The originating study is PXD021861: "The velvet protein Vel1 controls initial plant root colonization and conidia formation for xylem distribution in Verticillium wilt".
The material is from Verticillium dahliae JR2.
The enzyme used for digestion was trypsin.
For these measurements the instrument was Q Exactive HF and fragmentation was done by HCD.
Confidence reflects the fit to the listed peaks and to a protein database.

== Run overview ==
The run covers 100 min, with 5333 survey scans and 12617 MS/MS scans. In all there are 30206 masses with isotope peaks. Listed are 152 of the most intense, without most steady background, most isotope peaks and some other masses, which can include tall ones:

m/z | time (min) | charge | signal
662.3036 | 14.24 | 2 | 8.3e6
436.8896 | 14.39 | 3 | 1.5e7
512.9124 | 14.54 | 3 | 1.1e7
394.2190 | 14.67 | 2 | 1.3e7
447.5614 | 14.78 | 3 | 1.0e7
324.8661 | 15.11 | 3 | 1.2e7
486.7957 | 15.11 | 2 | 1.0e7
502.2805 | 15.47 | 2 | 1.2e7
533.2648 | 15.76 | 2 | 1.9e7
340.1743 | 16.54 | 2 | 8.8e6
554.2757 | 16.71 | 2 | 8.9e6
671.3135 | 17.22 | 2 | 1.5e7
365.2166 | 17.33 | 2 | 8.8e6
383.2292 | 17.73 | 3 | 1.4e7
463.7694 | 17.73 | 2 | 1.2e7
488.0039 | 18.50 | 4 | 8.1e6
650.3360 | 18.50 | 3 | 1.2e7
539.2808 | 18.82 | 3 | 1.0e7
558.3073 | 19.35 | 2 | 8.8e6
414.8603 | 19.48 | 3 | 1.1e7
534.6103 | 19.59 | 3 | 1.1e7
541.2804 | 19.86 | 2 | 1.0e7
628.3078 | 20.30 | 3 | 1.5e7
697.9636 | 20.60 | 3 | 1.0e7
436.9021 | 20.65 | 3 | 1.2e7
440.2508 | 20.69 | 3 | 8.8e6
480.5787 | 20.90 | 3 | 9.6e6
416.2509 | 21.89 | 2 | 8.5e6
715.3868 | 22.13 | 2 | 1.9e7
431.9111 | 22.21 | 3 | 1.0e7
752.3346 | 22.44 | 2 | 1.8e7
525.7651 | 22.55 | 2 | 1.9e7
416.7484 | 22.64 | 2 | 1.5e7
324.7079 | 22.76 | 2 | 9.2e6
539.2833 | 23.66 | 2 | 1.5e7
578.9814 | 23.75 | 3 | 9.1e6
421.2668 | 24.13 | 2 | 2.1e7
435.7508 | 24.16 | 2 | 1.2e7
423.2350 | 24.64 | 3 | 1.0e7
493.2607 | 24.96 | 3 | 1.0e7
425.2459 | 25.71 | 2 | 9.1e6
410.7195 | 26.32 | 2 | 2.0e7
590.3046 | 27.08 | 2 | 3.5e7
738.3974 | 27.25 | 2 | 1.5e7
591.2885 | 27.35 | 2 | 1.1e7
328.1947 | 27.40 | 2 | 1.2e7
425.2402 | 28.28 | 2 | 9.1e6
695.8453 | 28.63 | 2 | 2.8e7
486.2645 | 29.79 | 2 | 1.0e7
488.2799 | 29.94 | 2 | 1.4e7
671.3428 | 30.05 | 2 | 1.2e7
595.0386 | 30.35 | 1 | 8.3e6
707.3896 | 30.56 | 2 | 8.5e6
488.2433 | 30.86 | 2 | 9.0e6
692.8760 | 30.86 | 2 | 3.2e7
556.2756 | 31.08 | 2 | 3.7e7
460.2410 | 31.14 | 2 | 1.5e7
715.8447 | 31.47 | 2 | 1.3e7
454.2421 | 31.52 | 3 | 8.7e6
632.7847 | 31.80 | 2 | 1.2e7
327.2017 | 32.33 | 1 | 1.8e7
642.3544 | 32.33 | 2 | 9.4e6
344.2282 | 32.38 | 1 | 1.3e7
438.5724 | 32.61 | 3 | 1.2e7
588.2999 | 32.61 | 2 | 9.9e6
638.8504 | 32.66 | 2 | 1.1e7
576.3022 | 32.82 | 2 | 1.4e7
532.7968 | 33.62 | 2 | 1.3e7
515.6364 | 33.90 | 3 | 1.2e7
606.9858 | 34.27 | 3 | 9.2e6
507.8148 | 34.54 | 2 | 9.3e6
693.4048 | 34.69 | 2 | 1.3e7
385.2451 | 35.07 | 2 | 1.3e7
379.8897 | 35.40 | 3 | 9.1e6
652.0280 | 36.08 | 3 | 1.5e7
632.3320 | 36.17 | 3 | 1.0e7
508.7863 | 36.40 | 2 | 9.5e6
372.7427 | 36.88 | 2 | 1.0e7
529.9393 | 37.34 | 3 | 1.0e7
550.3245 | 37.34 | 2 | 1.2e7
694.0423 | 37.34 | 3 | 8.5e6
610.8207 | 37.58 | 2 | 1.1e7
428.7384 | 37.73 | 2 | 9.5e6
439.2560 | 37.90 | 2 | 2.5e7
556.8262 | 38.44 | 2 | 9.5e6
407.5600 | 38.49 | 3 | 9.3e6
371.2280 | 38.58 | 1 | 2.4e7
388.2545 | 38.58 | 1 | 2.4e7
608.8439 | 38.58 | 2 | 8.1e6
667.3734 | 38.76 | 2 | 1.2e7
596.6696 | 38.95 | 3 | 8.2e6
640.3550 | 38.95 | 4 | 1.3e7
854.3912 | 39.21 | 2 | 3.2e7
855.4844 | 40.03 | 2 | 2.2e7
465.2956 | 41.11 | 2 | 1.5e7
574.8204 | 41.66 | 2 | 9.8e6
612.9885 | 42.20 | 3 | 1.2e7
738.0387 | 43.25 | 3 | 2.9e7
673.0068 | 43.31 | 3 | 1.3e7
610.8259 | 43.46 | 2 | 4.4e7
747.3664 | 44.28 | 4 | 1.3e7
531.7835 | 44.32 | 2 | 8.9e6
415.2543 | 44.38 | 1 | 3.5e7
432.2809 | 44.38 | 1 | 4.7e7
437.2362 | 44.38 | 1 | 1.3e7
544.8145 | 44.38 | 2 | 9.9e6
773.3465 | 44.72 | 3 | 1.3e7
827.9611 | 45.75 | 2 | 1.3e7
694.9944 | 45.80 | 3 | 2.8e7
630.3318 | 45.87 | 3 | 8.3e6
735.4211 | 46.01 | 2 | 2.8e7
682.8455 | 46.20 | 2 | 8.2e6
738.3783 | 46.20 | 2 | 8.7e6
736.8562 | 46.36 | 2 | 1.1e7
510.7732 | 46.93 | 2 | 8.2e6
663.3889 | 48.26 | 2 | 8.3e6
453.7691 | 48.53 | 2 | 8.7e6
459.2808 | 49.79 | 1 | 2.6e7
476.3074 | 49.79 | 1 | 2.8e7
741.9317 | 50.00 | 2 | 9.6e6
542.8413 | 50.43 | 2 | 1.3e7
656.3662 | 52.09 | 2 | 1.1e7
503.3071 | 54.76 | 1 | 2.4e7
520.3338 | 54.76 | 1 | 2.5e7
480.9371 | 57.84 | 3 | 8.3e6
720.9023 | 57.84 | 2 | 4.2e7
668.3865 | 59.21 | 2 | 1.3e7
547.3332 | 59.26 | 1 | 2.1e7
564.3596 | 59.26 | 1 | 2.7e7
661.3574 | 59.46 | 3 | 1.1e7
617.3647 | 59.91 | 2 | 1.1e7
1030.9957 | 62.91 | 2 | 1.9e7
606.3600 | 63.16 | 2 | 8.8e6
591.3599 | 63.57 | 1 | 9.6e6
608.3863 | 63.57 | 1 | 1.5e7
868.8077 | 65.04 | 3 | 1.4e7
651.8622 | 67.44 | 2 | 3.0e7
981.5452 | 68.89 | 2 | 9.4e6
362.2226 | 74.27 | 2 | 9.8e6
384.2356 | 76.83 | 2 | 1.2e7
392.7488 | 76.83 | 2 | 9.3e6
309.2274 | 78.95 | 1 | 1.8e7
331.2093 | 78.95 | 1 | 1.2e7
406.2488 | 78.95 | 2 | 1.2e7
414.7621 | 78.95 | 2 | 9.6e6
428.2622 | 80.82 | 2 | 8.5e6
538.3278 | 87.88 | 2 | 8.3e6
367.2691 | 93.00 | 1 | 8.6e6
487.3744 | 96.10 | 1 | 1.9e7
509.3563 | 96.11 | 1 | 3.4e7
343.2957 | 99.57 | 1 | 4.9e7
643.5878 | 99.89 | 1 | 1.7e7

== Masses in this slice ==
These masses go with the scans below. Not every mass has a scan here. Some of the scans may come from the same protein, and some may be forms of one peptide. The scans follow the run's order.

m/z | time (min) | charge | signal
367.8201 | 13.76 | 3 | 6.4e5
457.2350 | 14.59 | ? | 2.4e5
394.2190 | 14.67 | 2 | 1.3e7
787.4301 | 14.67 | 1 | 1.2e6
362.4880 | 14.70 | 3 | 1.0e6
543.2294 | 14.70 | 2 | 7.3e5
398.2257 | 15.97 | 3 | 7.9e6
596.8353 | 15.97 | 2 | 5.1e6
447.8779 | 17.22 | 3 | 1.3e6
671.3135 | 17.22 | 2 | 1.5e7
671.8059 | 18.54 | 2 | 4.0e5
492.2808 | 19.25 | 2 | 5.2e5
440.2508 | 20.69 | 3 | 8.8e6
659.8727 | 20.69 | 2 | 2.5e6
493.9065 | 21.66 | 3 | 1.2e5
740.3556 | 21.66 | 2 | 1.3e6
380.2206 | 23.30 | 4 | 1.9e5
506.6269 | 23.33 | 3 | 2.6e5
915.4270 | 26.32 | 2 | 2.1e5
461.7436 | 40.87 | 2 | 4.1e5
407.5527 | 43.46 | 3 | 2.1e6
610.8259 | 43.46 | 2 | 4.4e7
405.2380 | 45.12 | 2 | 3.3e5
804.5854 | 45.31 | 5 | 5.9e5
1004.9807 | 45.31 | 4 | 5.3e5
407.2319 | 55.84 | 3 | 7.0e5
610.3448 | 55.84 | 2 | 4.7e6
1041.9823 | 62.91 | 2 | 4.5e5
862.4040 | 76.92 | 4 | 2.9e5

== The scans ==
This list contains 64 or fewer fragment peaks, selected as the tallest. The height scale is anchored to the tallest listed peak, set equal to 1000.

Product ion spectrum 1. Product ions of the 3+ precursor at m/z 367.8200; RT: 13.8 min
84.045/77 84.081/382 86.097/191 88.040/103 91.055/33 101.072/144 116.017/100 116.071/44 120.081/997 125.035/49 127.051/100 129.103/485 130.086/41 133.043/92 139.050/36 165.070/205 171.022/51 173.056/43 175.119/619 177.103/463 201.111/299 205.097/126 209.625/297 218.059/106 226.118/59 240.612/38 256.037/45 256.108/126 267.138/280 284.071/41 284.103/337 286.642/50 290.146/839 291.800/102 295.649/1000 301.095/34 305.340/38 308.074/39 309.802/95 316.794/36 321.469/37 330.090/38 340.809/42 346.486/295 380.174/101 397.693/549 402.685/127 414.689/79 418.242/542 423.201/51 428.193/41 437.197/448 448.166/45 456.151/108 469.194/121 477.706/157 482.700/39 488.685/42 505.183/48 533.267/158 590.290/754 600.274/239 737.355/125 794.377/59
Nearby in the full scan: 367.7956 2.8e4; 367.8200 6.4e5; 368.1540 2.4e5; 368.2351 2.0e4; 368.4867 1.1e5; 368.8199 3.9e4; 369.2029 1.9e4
Top hit: M[+15.9949]C[+57.0215]GFGDKDR (99%)
From: Velvet domain-containing protein (BJF96_g4857, A0AA44WIH9)
Ions assigned:
- y5(2+), 295.649
- imm(F), 120.081
- y2, 290.146
- y5, 590.290
- y1, 175.119
- y7(2+), 397.693
- y3, 418.242
- GF-CO internal, 177.103
- imm(K-NH3), 84.081
- y3-NH3(2+), 201.111
- y3(2+), 209.625
- parent-CH4SO(3+), 346.486
- y4(2+), 267.138
- y4, 533.267
- y8(2+), 477.706
- GF internal, 205.097
- y6, 737.355
- y8-NH3(2+), 469.194
- C[+57.0215]G internal, 218.059
- imm(D), 88.040
- imm(C(cam)), 133.043
- y7, 794.377
- y5-H2O(2+), 286.642
- b5-CH4SO, 505.183
- b4-CH4SO, 448.166
- GD internal, 173.056
- b2, 308.074
- b3-CH4SO, 301.095

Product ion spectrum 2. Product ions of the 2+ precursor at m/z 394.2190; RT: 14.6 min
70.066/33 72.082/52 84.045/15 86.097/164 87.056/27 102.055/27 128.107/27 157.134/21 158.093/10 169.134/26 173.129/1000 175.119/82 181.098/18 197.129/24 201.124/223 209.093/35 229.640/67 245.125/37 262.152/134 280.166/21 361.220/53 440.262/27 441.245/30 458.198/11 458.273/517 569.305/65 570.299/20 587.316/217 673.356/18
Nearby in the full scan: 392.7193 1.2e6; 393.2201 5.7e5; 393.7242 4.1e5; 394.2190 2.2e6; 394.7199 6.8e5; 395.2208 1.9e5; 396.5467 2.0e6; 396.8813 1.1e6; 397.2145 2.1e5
Top hit: SIEPVSR (99%)
From: Velvet domain-containing protein (BJF96_g4857, A0AA44WIH9)
Ions assigned:
- a2, 173.129
- y4, 458.273
- b2, 201.124
- y5, 587.316
- imm(L/I), 86.097
- y2, 262.152
- y1, 175.119
- y4(2+), 229.640
- y5-H2O, 569.305
- y3, 361.220
- imm(V), 72.082
- y2-NH3, 245.125
- imm(P), 70.066
- y4-NH3, 441.245
- imm(E), 102.055
- y4-H2O, 440.262
- PV-CO internal, 169.134
- PV internal, 197.129
- imm(E-H2O), 84.045
- y1-NH3, 158.093

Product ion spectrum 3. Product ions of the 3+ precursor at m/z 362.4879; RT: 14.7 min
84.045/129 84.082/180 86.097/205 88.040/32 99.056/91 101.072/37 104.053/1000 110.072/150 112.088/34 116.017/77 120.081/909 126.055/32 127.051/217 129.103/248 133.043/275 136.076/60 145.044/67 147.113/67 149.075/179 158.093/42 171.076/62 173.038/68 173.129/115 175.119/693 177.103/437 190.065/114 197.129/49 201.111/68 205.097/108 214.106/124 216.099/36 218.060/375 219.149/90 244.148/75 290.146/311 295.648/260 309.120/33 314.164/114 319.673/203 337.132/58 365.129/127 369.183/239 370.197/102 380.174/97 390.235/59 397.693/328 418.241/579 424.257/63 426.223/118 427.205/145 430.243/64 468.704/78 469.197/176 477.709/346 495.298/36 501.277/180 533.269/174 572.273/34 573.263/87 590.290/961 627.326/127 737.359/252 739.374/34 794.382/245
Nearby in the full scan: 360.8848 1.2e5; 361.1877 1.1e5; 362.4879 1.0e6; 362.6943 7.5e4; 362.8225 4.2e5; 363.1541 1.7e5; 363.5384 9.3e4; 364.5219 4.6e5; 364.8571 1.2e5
Compared with scan 1, this peptide measures about 16.00 Da lighter. The peaks in common include that scan's y3, y4, y5, y5(2+), y6, y7, y7(2+) and y8(2+).
Top hit: MC[+57.0215]GFGDKDR (99%)
From: Velvet domain-containing protein (BJF96_g4857, A0AA44WIH9)
Ions assigned:
- imm(M), 104.053
- y5, 590.290
- imm(F), 120.081
- y1, 175.119
- y3, 418.241
- GF-CO internal, 177.103
- C[+57.0215]G internal, 218.060
- y8(2+), 477.709
- y7(2+), 397.693
- y2, 290.146
- imm(C(cam)), 133.043
- y5(2+), 295.648
- y6, 737.359
- y7, 794.382
- y6(2+), 369.183
- imm(K-NH3), 84.082
- y8-NH3(2+), 469.197
- y4, 533.269
- C[+57.0215]GF internal, 365.129
- C[+57.0215]G-CO internal, 190.065
- GF internal, 205.097
- y5-NH3, 573.263
- y8-H2O(2+), 468.704
- y3-NH3(2+), 201.111
- y1-NH3, 158.093
- imm(R-NH3), 112.088
- imm(D), 88.040

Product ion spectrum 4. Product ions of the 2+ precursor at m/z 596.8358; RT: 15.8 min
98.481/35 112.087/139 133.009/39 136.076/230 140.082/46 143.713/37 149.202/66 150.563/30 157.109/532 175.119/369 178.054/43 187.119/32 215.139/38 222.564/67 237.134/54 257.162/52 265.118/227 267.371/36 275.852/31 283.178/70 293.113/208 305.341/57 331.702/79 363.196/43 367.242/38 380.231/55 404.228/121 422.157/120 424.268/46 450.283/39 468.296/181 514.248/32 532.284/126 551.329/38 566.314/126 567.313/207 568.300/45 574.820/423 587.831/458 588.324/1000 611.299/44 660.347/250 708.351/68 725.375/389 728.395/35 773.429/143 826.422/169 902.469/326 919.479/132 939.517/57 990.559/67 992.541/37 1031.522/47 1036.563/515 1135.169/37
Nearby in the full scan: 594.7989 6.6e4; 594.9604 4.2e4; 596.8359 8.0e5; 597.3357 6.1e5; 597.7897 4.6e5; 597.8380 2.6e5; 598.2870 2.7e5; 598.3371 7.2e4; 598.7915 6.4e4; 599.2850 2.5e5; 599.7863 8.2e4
Top hit: RPITPPPC[+57.0215]VR (99%)
From: Velvet domain-containing protein (BJF96_g4857, A0AA44WIH9)
Ions assigned:
- parent-NH3(2+), 588.324
- y1-H2O, 157.109
- y9, 1036.563
- parent-H2O(2+), 587.831
- y6, 725.375
- y1, 175.119
- b8-NH3, 902.469
- b4, 468.296
- y7, 826.422
- imm(R-NH3), 112.087
- b8, 919.479
- b6(2+), 331.702
- b5(2+), 283.178
- y6-NH3, 708.351
- y8, 939.517
- b7(2+), 380.231
- b2-NH3, 237.134
- y2-NH3, 257.162
- y5-NH3, 611.299
- y6(2+), 363.196
- b4-H2O, 450.283
- b3, 367.242
- IT internal, 215.139
- y4-NH3, 514.248
Probably co-isolated: YEELQQTAGR/2 at m/z 597.79, with b2 293.113, y4 404.228, b3 422.157, y5 532.284, y6 660.347, y7 773.429

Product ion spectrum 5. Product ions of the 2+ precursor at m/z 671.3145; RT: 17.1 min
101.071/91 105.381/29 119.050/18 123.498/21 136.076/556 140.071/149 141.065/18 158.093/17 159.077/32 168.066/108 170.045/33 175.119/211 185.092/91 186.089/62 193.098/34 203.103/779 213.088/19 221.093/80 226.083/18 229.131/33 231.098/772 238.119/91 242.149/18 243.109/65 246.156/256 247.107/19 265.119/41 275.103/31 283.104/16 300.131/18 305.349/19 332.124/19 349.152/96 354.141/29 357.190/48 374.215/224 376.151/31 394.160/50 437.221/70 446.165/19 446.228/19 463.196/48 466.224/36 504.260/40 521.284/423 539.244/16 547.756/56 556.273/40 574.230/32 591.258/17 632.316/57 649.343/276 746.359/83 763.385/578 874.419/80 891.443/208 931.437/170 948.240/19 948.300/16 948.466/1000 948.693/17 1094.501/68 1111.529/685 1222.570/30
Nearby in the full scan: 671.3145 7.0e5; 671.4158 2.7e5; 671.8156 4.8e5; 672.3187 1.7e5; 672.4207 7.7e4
Top hit: TEYGQNQFQAR (99%)
From: Velvet domain-containing protein (BJF96_g4857, A0AA44WIH9)
Ions assigned:
- y8, 948.466
- a2, 203.103
- b2, 231.098
- y9, 1111.529
- y6, 763.385
- imm(Y), 136.076
- y4, 521.284
- y5, 649.343
- y2, 246.156
- y3, 374.215
- y1, 175.119
- y7, 891.443
- y8-NH3, 931.437
- YGQ internal, 349.152
- imm(Q), 101.071
- y6-NH3, 746.359
- y7-NH3, 874.419
- YG internal, 221.093
- y9-NH3, 1094.501
- QN internal, 243.109
- GQ internal, 186.089
- y5-NH3, 632.316
- y9-NH3(2+), 547.756
- b3, 394.160
- y3-NH3, 357.190
- YGQN internal, 463.196
- y9(2+), 556.273
- y4-NH3, 504.260
- y8-NH3(2+), 466.224
- YG-CO internal, 193.098
- y2-NH3, 229.131
- b3-H2O, 376.151
- y10-H2O, 1222.570
- b2-H2O, 213.088
- y7(2+), 446.228
- GQN internal, 300.131
- y1-NH3, 158.093

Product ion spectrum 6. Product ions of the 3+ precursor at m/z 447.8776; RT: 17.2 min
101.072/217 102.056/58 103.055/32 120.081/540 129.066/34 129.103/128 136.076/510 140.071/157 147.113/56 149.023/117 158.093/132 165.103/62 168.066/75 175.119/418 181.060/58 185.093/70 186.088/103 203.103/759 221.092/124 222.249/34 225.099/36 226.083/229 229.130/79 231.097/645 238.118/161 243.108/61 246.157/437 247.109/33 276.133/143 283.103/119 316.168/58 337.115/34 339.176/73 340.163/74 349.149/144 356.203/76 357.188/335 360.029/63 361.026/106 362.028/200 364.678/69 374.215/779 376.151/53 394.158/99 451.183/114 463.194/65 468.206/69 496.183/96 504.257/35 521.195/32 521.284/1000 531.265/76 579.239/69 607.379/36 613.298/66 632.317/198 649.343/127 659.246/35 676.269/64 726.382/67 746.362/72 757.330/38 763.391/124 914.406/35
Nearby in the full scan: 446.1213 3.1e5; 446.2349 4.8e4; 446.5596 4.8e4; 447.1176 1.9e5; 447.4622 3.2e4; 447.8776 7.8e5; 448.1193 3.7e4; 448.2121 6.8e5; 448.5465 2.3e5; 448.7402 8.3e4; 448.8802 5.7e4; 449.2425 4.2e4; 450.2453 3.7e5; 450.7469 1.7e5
The same neutral mass as scan 5, at another charge and at about the same time. Shared peaks include that scan's b2, b3, y1, y2, y3, y4, y5 and y6.
Top hit: TEYGQNQFQAR (99%)
From: Velvet domain-containing protein (BJF96_g4857, A0AA44WIH9)
Ions assigned:
- y4, 521.284
- y3, 374.215
- a2, 203.103
- b2, 231.097
- imm(F), 120.081
- imm(Y), 136.076
- y2, 246.157
- y1, 175.119
- y3-NH3, 357.188
- imm(Q), 101.072
- y5-NH3, 632.317
- YGQ internal, 349.149
- QF internal, 276.133
- y1-NH3, 158.093
- y5, 649.343
- y6, 763.391
- YG internal, 221.092
- b4, 451.183
- GQ internal, 186.088
- b3, 394.158
- y2-NH3, 229.130
- y3-H2O, 356.203
- y6-NH3, 746.362
- b5, 579.239
- YGQN internal, 463.194
- QN internal, 243.108
- imm(E), 102.056
- b3-H2O, 376.151
- y4-NH3, 504.257

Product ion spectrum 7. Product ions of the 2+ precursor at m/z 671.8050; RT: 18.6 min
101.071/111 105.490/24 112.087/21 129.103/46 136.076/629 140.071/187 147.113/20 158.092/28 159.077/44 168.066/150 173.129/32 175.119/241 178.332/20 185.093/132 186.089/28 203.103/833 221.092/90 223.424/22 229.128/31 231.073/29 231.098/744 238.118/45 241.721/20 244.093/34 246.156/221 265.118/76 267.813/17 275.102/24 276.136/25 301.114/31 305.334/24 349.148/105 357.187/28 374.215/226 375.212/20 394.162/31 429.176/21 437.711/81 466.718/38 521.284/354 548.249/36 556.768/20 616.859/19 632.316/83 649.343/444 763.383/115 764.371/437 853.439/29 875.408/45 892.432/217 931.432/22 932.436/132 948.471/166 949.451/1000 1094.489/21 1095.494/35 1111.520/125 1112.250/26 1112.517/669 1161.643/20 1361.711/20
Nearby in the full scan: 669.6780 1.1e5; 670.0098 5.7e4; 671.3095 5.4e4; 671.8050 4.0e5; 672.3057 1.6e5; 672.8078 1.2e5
Relative to scan 5, the neutral mass is about 0.98 Da heavier. Recurring here: that scan's b2, b3, y1, y2, y3, y4 and y5. Moved by the same mass: scan 5's y6 to 764.371, y7 to 892.432, y8 to 949.451, y9 to 1112.517.
Top hit: TEYGQN[+0.9840]QFQAR (99%)
From: Velvet domain-containing protein (BJF96_g4857, A0AA44WIH9)
Ions assigned:
- y8, 949.451
- a2, 203.103
- b2, 231.098
- y9, 1112.517
- imm(Y), 136.076
- y5, 649.343
- y6, 764.371
- y4, 521.284
- y1, 175.119
- y3, 374.215
- y2, 246.156
- y7, 892.432
- imm(Q), 101.071
- YGQ internal, 349.148
- YG internal, 221.092
- y5-NH3, 632.316
- y7-NH3, 875.408
- y8-NH3(2+), 466.718
- y9-NH3(2+), 548.249
- y9-NH3, 1095.494
- QN[+0.9840] internal, 244.093
- y2-NH3, 229.128
- b3, 394.162
- GQN[+0.9840] internal, 301.114
- y1-NH3, 158.092
- GQ internal, 186.089
- y3-NH3, 357.187
- QF internal, 276.136
- imm(R-NH3), 112.087
- GQN[+0.9840]Q internal, 429.176

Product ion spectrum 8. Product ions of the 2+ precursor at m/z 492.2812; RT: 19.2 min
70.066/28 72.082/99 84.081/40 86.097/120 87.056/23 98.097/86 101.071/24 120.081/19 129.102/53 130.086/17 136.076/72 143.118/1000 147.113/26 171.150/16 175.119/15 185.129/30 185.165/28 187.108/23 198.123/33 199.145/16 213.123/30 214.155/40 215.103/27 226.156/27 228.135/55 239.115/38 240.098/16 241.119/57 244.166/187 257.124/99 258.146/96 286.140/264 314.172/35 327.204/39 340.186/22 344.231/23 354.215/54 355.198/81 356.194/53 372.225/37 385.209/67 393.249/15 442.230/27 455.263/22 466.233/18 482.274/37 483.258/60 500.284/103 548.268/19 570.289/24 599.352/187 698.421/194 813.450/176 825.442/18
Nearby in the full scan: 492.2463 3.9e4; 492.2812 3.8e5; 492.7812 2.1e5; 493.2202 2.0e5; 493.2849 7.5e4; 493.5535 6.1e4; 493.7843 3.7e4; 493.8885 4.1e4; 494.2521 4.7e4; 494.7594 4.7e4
Top hit: [+57.0215]-LDVVQQPK (85%)
From: Velvet domain-containing protein (BJF96_g4857, A0AA44WIH9)
Ions assigned:
- a1, 143.118
- b2, 286.140
- y6, 698.421
- y5, 599.352
- y2, 244.166
- y7, 813.450
- imm(L/I), 86.097
- y4, 500.284
- imm(V), 72.082
- QQ internal, 257.124
- a2, 258.146
- y3-NH3, 355.198
- b3, 385.209
- y4-NH3, 483.258
- VQ internal, 228.135
- y3-H2O, 354.215
- y1-H2O, 129.102
- VQQ internal, 356.194
- imm(K-NH3), 84.081
- VVQ internal, 327.204
- y4-H2O, 482.274
- y3, 372.225
- DVV internal, 314.172
- imm(P), 70.066
- DV internal, 215.103
- y2-H2O, 226.156
- DVVQ internal, 442.230
- y1, 147.113
- imm(Q), 101.071
- DV-CO internal, 187.108
- VVQQ internal, 455.263
- y1-NH3, 130.086
- VV internal, 199.145
- VV-CO internal, 171.150

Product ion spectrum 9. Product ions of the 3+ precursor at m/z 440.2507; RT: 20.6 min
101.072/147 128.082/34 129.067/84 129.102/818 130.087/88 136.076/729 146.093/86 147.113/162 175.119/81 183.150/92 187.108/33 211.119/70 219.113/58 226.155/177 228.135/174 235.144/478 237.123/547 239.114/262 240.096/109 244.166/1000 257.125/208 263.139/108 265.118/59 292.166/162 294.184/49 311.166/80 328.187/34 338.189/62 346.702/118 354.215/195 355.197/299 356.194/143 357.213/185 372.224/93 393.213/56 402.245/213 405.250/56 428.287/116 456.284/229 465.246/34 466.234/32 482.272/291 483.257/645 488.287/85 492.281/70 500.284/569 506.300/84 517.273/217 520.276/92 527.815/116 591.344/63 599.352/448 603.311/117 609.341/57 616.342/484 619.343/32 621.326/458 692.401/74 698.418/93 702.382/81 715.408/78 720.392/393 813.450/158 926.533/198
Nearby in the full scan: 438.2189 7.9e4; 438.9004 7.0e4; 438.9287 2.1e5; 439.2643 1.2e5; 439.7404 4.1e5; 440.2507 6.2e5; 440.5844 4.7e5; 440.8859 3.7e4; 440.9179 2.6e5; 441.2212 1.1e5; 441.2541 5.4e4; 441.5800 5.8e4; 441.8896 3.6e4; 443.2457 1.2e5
Relative to scan 8, the neutral mass is about 335.18 Da heavier. The peaks in common include scan 8's y1, y2, y3, y4, y5, y6 and y7. Moved by the same mass: that scan's b2 to 621.326 (b5 here), b3 to 720.392 (b6 here).
Top hit: TYKLDVVQQPK (99%)
From: Velvet domain-containing protein (BJF96_g4857, A0AA44WIH9)
Ions assigned:
- y2, 244.166
- y1-H2O, 129.102
- imm(Y), 136.076
- y4-NH3, 483.257
- y4, 500.284
- a2, 237.123
- b5, 621.326
- y5, 599.352
- b6, 720.392
- y3-NH3, 355.197
- y4-H2O, 482.272
- KLDV internal, 456.284
- QQ internal, 257.125
- y8, 926.533
- y3-H2O, 354.215
- KLD internal, 357.213
- y2-H2O, 226.155
- VQ internal, 228.135
- y1, 147.113
- YK internal, 292.166
- y7, 813.450
- imm(Q), 101.072
- VQQ internal, 356.194
- b5-H2O, 603.311
- y9(2+), 527.815
- y3, 372.224
- y6, 698.418
- YKLD internal, 520.276
- y1-NH3, 130.087
- b4-H2O, 488.287
- b4, 506.300
- b6-H2O, 702.382
- b5(2+), 311.166
- a6, 692.401
- b2, 265.118
- y10(2+), 609.341
- b3, 393.213
- YKL internal, 405.250
- LDV internal, 328.187

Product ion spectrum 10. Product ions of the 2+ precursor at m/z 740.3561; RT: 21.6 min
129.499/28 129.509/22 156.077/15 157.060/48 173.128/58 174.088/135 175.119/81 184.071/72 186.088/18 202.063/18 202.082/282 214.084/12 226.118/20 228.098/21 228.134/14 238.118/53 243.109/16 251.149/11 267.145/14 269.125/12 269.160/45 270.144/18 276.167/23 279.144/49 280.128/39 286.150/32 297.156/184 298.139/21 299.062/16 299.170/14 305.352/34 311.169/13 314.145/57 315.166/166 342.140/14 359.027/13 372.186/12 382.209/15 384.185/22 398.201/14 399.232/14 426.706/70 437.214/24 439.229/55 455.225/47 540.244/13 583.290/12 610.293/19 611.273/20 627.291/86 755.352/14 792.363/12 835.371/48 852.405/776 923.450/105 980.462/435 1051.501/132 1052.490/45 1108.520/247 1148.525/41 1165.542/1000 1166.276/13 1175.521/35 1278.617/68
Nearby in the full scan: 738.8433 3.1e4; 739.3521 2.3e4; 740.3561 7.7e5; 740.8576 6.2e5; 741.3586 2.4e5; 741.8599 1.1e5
Top hit: NSIGGAGAPQGMYTR (99%)
From: Velvet domain-containing protein (BJF96_g4857, A0AA44WIH9)
Ions assigned:
- y12, 1165.542
- y7, 852.405
- y9, 980.462
- b2, 202.082
- y11, 1108.520
- b3-H2O, 297.156
- b3, 315.166
- a2, 174.088
- y10, 1051.501
- y8, 923.450
- y5, 627.291
- y1, 175.119
- b2-H2O, 184.071
- y7(2+), 426.706
- y13, 1278.617
- y3, 439.229
- y7-NH3, 835.371
- y12-NH3, 1148.525
- y2, 276.167
- b3-NH3, 298.139
- b8-NH3, 611.273
- PQ internal, 226.118
- b8-H2O, 610.293
- QG internal, 186.088
- GGAG internal, 243.109
- IGGA internal, 299.170
- IGG internal, 228.134
- y6, 755.352
- b7-NH3, 540.244
- b4, 372.186

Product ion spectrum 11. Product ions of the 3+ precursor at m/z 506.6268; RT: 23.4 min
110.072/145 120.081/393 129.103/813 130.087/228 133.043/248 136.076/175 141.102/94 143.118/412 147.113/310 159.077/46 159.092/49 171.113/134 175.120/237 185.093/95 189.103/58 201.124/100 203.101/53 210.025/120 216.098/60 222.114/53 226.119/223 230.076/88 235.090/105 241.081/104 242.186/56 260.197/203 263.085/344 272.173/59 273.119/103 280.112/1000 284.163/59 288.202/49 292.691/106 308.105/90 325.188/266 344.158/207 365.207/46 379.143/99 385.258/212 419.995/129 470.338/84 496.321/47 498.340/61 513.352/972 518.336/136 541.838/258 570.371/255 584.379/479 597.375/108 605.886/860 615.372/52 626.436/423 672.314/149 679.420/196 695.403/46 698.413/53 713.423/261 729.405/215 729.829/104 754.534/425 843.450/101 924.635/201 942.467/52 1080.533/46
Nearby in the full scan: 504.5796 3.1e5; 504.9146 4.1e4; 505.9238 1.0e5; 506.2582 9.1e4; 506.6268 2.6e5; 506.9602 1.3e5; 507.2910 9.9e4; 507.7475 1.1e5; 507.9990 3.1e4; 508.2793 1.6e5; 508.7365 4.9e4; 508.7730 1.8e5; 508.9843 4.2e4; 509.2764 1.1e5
Top hit: C[+57.0215]FASQGIKIPIRK (98%)
From: Velvet domain-containing protein (BJF96_g4857, A0AA44WIH9)
Ions assigned:
- a2, 280.112
- y4, 513.352
- y11(2+), 605.886
- y1-H2O, 129.103
- y6, 754.534
- y5, 626.436
- GI-CO internal, 143.118
- imm(F), 120.081
- y1, 147.113
- y10(2+), 570.371
- a1, 133.043
- y1-NH3, 130.087
- ASQG internal, 344.158
- y8, 924.635
- y12(2+), 679.420
- y9-NH3(2+), 518.336
- GI internal, 171.113
- y11-NH3(2+), 597.375
- SQG internal, 273.119
- b3, 379.143
- b2, 308.105
- SQ internal, 216.098
- IK internal, 242.186
- y4-NH3, 496.321
- AS internal, 159.077

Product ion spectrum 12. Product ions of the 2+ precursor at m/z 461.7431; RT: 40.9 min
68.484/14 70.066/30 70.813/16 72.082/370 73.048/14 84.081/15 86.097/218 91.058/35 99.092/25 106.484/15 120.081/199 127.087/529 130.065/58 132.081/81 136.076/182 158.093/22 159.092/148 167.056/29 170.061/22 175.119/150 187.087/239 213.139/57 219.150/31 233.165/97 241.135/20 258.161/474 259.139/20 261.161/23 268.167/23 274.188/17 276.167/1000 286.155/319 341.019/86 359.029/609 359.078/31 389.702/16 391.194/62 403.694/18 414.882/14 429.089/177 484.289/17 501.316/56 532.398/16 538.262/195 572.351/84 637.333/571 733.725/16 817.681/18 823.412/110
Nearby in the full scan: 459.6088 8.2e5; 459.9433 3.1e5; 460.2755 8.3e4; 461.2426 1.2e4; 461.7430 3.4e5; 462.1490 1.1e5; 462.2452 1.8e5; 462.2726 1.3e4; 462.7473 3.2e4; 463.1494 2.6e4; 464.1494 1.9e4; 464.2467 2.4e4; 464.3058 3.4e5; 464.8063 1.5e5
Top hit: VWVFDTR (99%)
From: Kelch domain-containing protein (BJF96_g7281, A0A2J8BXE7)
Ions assigned:
- y2, 276.167
- y5, 637.333
- a2, 258.161
- imm(V), 72.082
- b2, 286.155
- imm(F), 120.081
- y4, 538.262
- y1, 175.119
- imm(W), 159.092
- y6, 823.412
- y3, 391.194
- y1-NH3, 158.093
- y2-NH3, 259.139
- y6-NH3(2+), 403.694

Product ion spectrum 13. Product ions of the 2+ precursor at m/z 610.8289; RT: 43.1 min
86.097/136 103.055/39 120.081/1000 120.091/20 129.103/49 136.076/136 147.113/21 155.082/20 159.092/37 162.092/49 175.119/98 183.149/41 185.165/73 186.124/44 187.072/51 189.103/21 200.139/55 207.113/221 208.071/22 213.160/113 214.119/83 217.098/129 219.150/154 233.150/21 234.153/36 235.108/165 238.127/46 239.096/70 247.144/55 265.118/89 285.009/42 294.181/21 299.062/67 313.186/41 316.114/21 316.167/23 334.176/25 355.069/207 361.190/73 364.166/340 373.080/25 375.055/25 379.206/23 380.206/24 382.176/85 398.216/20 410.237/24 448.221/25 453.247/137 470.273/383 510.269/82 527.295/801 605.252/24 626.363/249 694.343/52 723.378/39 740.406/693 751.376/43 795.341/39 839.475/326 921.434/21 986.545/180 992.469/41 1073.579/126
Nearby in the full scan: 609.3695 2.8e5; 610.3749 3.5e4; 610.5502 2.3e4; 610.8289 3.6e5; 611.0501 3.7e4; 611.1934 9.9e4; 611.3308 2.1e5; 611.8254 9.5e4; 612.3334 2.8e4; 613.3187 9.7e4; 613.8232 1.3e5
Top hit: FSFVNVGPPTR (99%)
From: Velvet domain-containing protein (BJF96_g4857, A0AA44WIH9)
Ions assigned:
- imm(F), 120.081
- y5, 527.295
- y7, 740.406
- y4, 470.273
- b3-H2O, 364.166
- y8, 839.475
- y6, 626.363
- a2, 207.113
- y9, 986.545
- b2, 235.108
- FV-CO internal, 219.150
- y4-NH3, 453.247
- b2-H2O, 217.098
- y10, 1073.579
- y1, 175.119
- b3, 382.176
- VN internal, 214.119
- y5-NH3, 510.269
- FVN internal, 361.190
- FV internal, 247.144
- VN-CO internal, 186.124
- b7, 751.376
- VNV internal, 313.186
- y7-NH3, 723.378
- SFVN internal, 448.221
- SFV internal, 334.176
- SFV-H2O internal, 316.167
- GP internal, 155.082

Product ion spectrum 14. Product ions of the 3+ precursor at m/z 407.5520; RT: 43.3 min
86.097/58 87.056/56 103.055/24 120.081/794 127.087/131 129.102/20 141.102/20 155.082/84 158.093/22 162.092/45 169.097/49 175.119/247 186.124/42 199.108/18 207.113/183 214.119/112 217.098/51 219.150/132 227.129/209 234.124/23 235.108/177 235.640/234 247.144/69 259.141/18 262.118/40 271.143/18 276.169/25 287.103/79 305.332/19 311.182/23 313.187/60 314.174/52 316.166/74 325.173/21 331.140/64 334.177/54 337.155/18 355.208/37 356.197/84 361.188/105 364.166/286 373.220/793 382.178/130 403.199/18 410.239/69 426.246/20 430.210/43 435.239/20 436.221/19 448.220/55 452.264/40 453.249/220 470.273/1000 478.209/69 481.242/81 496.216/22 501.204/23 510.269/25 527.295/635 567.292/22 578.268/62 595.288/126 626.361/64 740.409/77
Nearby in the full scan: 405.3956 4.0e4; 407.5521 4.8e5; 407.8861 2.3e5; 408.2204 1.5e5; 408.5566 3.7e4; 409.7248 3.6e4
The same neutral mass as scan 13, at another charge and at about the same time. Shared peaks include that scan's b2, b3, y1, y4, y5, y6 and y7.
Top hit: FSFVNVGPPTR (99%)
From: Velvet domain-containing protein (BJF96_g4857, A0AA44WIH9)
Ions assigned:
- y4, 470.273
- imm(F), 120.081
- y3, 373.220
- y5, 527.295
- b3-H2O, 364.166
- y1, 175.119
- y4(2+), 235.640
- y4-NH3, 453.249
- y4-NH3(2+), 227.129
- a2, 207.113
- b2, 235.108
- FV-CO internal, 219.150
- GP-CO internal, 127.087
- b3, 382.178
- b5, 595.288
- VN internal, 214.119
- FVN internal, 361.188
- GP internal, 155.082
- y3-NH3, 356.197
- b4, 481.242
- y7, 740.409
- SFV-H2O internal, 316.166
- FV internal, 247.144
- y6, 626.361
- b5-NH3, 578.268
- VNV internal, 313.187
- imm(N), 87.056
- SFVN internal, 448.220
- SFV internal, 334.177
- b2-H2O, 217.098
- VN-CO internal, 186.124
- y4-H2O, 452.264
- y3-H2O, 355.208
- y5-NH3, 510.269
- y2, 276.169
- a5, 567.292
- y1-NH3, 158.093
- y2-NH3, 259.141
- NVG internal, 271.143
- PT internal, 199.108

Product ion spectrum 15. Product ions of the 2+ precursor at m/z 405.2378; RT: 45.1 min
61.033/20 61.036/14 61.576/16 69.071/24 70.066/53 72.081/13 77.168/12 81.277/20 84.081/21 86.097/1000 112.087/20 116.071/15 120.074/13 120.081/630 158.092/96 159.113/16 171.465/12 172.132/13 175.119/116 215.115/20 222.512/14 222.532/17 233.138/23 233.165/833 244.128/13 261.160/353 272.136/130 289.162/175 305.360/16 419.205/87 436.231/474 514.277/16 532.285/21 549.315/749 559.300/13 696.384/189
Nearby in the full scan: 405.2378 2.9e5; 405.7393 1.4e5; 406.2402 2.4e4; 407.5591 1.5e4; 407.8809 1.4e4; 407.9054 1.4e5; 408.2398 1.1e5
Top hit: IFLFGGR (99%)
From: Kelch domain-containing protein (BJF96_g7281, A0A2J8BXE7)
Ions assigned:
- imm(L/I), 86.097
- a2, 233.165
- y5, 549.315
- imm(F), 120.081
- y4, 436.231
- b2, 261.160
- y6, 696.384
- y3, 289.162
- y3-NH3, 272.136
- y1, 175.119
- y1-NH3, 158.092
- y4-NH3, 419.205
- y5-NH3, 532.285
- y2-NH3, 215.115
- imm(R-NH3), 112.087

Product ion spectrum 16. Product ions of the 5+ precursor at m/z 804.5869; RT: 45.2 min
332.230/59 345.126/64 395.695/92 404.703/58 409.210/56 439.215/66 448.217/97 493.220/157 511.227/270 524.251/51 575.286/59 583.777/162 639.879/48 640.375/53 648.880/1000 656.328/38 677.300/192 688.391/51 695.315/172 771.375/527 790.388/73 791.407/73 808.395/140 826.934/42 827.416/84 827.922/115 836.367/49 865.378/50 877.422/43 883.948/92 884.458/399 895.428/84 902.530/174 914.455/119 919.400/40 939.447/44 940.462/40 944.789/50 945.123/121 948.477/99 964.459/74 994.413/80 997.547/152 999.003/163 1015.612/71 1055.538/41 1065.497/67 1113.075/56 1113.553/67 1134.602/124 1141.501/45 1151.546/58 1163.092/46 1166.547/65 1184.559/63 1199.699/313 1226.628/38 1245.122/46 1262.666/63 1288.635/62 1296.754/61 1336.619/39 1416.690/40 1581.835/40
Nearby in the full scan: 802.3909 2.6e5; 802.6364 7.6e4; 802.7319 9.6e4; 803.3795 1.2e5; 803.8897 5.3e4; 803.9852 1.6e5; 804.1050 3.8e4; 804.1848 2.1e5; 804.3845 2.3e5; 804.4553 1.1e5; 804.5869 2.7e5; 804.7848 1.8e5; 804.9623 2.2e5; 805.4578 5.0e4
Top hit: HTNSAPSISSTTPC[+57.0215]SYTNLTENATAFQHILPSSTSHR selected as M+3 (85%)
From: Velvet domain-containing protein (BJF96_g4857, A0AA44WIH9)
Ions assigned:
- y7, 771.375
- y8, 884.458
- b5, 511.227
- b7-H2O, 677.300
- b7, 695.315
- y18(2+), 999.003
- b12-H2O(2+), 583.777
- b5-H2O, 493.220
- y9, 997.547
- b8, 808.395
- y10, 1134.602
- y25(3+) 13C, 945.123
- y17(2+), 948.477
- b9(2+), 448.217
- b8-H2O(2+), 395.695
- y16(2+), 883.948
- b9, 895.428
- b10-H2O, 964.459
- b8-H2O, 790.388
- y14(2+), 791.407
- b11-H2O, 1065.497
- b9-H2O(2+), 439.215
- b12-H2O, 1166.547
- PC[+57.0215]S internal, 345.126
- b12, 1184.559
- y11, 1262.666
- b8(2+), 404.703
- y25(3+), 944.789
- y21(2+), 1163.092
- b9-H2O, 877.422
- y15(2+), 826.934
- y19(2+), 1055.538
- y25(2+), 1416.690
- y14, 1581.835

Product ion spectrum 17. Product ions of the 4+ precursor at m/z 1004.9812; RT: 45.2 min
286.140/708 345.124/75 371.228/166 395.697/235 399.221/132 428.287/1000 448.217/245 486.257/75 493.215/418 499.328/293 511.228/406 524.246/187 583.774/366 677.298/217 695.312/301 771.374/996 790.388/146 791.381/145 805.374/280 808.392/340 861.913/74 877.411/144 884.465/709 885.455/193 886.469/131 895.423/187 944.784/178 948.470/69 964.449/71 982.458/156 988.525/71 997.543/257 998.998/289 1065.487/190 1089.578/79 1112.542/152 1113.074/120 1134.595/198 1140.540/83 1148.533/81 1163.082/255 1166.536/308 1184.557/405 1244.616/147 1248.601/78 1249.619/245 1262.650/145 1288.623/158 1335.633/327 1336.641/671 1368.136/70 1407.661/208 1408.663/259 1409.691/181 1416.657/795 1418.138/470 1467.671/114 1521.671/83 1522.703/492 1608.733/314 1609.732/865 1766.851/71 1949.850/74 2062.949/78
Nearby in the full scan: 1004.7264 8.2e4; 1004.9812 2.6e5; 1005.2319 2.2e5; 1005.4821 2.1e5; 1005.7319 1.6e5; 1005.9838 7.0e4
Top hit: HTNSAPSISSTTPC[+57.0215]SYTNLTENATAFQHILPSSTSHR selected as M+1 (90%)
From: Velvet domain-containing protein (BJF96_g4857, A0AA44WIH9)
Ions assigned:
- y7, 771.374
- y25(2+), 1416.657
- y8, 884.465
- b5-H2O, 493.215
- b5, 511.228
- b12, 1184.557
- b12-H2O(2+), 583.774
- b8, 808.392
- b12-H2O, 1166.536
- b7, 695.312
- y18(2+), 998.998
- y9, 997.543
- y21(2+), 1163.082
- b9(2+), 448.217
- b8-H2O(2+), 395.697
- b7-H2O, 677.298
- y25-H2O(2+), 1407.661
- y10, 1134.595
- b11-H2O, 1065.487
- b9, 895.423
- y25(3+), 944.784
- b10, 982.458
- y20(2+), 1112.542
- y22(2+), 1244.616
- b8-H2O, 790.388
- y11, 1262.650
- b8-NH3, 791.381
- b9-H2O, 877.411
- PC[+57.0215]S internal, 345.124
- b10-H2O, 964.449
- y24(2+), 1368.136
- y17(2+), 948.470

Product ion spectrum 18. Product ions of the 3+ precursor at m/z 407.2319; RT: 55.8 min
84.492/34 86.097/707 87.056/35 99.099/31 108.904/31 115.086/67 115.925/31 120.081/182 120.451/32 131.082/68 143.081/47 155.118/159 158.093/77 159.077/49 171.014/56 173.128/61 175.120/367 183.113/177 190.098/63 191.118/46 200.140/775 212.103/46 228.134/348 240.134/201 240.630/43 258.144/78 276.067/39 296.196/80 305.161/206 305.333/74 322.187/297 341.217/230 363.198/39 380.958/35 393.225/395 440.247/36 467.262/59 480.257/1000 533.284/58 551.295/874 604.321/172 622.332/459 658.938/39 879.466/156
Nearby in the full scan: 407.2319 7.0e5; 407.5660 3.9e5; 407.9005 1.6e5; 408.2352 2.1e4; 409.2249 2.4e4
Top hit: NLIGSLAASAFR (99%)
From: Velvet domain-containing protein (BJF96_g4857, A0AA44WIH9)
Ions assigned:
- y4, 480.257
- y5, 551.295
- a2, 200.140
- imm(L/I), 86.097
- y6, 622.332
- y3, 393.225
- y1, 175.120
- b2, 228.134
- y2, 322.187
- b3, 341.217
- y2-NH3, 305.161
- IGS-H2O internal, 240.134
- imm(F), 120.081
- y6-H2O, 604.321
- y9, 879.466
- IGS internal, 258.144
- y1-NH3, 158.093
- AS-CO internal, 131.082
- AA-CO internal, 115.086
- b5-H2O, 467.262
- y5-H2O, 533.284
- AS internal, 159.077
- AA internal, 143.081
- y4(2+), 240.630
- a1, 87.056

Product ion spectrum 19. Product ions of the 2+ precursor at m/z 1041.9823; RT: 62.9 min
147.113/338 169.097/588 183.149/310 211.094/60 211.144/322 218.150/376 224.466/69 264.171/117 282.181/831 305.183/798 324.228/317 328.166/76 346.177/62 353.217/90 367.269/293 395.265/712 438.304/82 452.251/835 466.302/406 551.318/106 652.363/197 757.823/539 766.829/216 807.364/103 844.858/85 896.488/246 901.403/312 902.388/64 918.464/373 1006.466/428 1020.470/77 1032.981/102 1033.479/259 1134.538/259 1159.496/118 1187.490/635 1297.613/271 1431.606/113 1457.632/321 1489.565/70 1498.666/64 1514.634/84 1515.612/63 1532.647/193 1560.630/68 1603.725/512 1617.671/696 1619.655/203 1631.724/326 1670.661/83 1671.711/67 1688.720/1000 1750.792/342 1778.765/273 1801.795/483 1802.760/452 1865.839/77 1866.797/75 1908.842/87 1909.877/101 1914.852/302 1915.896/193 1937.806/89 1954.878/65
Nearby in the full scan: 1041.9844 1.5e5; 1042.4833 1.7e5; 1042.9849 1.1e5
Top hit: APILAC[+57.0215]C[+57.0215]YSEPFTVFSAK with a sodium ion in place of a proton (+21.982 Da); the site is not settled (90%)
From: Velvet domain-containing protein (BJF96_g4857, A0AA44WIH9)
Ions assigned:
- y14, 1688.720
- y4, 452.251
- b3, 282.181
- y3, 305.183
- b4, 395.265
- y13, 1617.671
- b10, 1187.490
- b2, 169.097
- a14, 1603.725
- y15, 1801.795
- y17(2+), 1006.466
- b5, 466.302
- y2, 218.150
- y1, 147.113
- b14, 1631.724
- PI internal, 211.144
- y12, 1457.632
- PIL internal, 324.228
- y15(2+), 901.403
- PI-CO internal, 183.149
- a4, 367.269
- y11, 1297.613
- y10, 1134.538
- parent-NH3(2+), 1033.479
- y8, 896.488
- y6, 652.363
- b13, 1532.647
- a10, 1159.496
- b3-H2O, 264.171
- b12, 1431.606
- y5, 551.318
- parent-H2O(2+), 1032.981
- y14(2+), 844.858
- b13-H2O, 1514.634
- b16, 1865.839
- PFT-H2O internal, 328.166
- PFT internal, 346.177

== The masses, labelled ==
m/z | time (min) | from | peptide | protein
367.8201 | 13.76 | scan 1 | M[+15.9949]C[+57.0215]GFGDKDR | Velvet domain-containing protein (A0AA44WIH9)
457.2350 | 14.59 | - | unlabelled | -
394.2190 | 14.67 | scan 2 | SIEPVSR | Velvet domain-containing protein (A0AA44WIH9)
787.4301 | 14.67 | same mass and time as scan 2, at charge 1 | SIEPVSR | Velvet domain-containing protein (A0AA44WIH9)
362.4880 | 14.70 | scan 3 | MC[+57.0215]GFGDKDR | Velvet domain-containing protein (A0AA44WIH9)
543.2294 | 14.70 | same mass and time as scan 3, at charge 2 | MC[+57.0215]GFGDKDR | Velvet domain-containing protein (A0AA44WIH9)
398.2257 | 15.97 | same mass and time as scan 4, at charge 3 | RPITPPPC[+57.0215]VR | Velvet domain-containing protein (A0AA44WIH9)
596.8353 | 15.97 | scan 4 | RPITPPPC[+57.0215]VR | Velvet domain-containing protein (A0AA44WIH9)
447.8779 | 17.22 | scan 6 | TEYGQNQFQAR | Velvet domain-containing protein (A0AA44WIH9)
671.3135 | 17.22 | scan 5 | TEYGQNQFQAR | Velvet domain-containing protein (A0AA44WIH9)
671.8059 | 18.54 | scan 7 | TEYGQN[+0.9840]QFQAR | Velvet domain-containing protein (A0AA44WIH9)
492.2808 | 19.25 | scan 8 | [+57.0215]-LDVVQQPK | Velvet domain-containing protein (A0AA44WIH9)
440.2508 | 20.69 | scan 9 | TYKLDVVQQPK | Velvet domain-containing protein (A0AA44WIH9)
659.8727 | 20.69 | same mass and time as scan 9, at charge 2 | TYKLDVVQQPK | Velvet domain-containing protein (A0AA44WIH9)
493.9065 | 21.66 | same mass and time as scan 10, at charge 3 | NSIGGAGAPQGMYTR | Velvet domain-containing protein (A0AA44WIH9)
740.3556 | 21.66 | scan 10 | NSIGGAGAPQGMYTR | Velvet domain-containing protein (A0AA44WIH9)
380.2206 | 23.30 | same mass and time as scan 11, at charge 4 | C[+57.0215]FASQGIKIPIRK | Velvet domain-containing protein (A0AA44WIH9)
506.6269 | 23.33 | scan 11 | C[+57.0215]FASQGIKIPIRK | Velvet domain-containing protein (A0AA44WIH9)
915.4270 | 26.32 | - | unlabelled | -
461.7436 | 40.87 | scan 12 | VWVFDTR | Kelch domain-containing protein (A0A2J8BXE7)
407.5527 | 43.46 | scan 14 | FSFVNVGPPTR | Velvet domain-containing protein (A0AA44WIH9)
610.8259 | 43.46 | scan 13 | FSFVNVGPPTR | Velvet domain-containing protein (A0AA44WIH9)
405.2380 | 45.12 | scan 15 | IFLFGGR | Kelch domain-containing protein (A0A2J8BXE7)
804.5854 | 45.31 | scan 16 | HTNSAPSISSTTPC[+57.0215]SYTNLTENATAFQHILPSSTSHR selected as M+3 | Velvet domain-containing protein (A0AA44WIH9)
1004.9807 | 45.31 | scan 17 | HTNSAPSISSTTPC[+57.0215]SYTNLTENATAFQHILPSSTSHR selected as M+1 | Velvet domain-containing protein (A0AA44WIH9)
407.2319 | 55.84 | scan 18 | NLIGSLAASAFR | Velvet domain-containing protein (A0AA44WIH9)
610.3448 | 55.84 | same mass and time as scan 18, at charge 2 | NLIGSLAASAFR | Velvet domain-containing protein (A0AA44WIH9)
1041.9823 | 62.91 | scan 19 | APILAC[+57.0215]C[+57.0215]YSEPFTVFSAK with a sodium ion in place of a proton (+21.982 Da) (unlocalised) | Velvet domain-containing protein (A0AA44WIH9)
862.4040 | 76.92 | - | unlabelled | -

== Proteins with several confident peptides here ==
- Scans 1, 2, 3, 4, 5, 6, 7, 8, 9, 10, 11, 13, 14, 16, 17, 18 and 19: 12 peptides of Velvet domain-containing protein (BJF96_g4857, A0AA44WIH9). These scans cover residues 122-128, 135-145, 149-167, 209-245, 307-344, 373-383, 401-418 and 432-444 of its 460 residues.
- Scans 12 and 15: 2 peptides of Kelch domain-containing protein (BJF96_g7281, A0A2J8BXE7). These scans cover residues 232-238 and 252-258 of its 610 residues.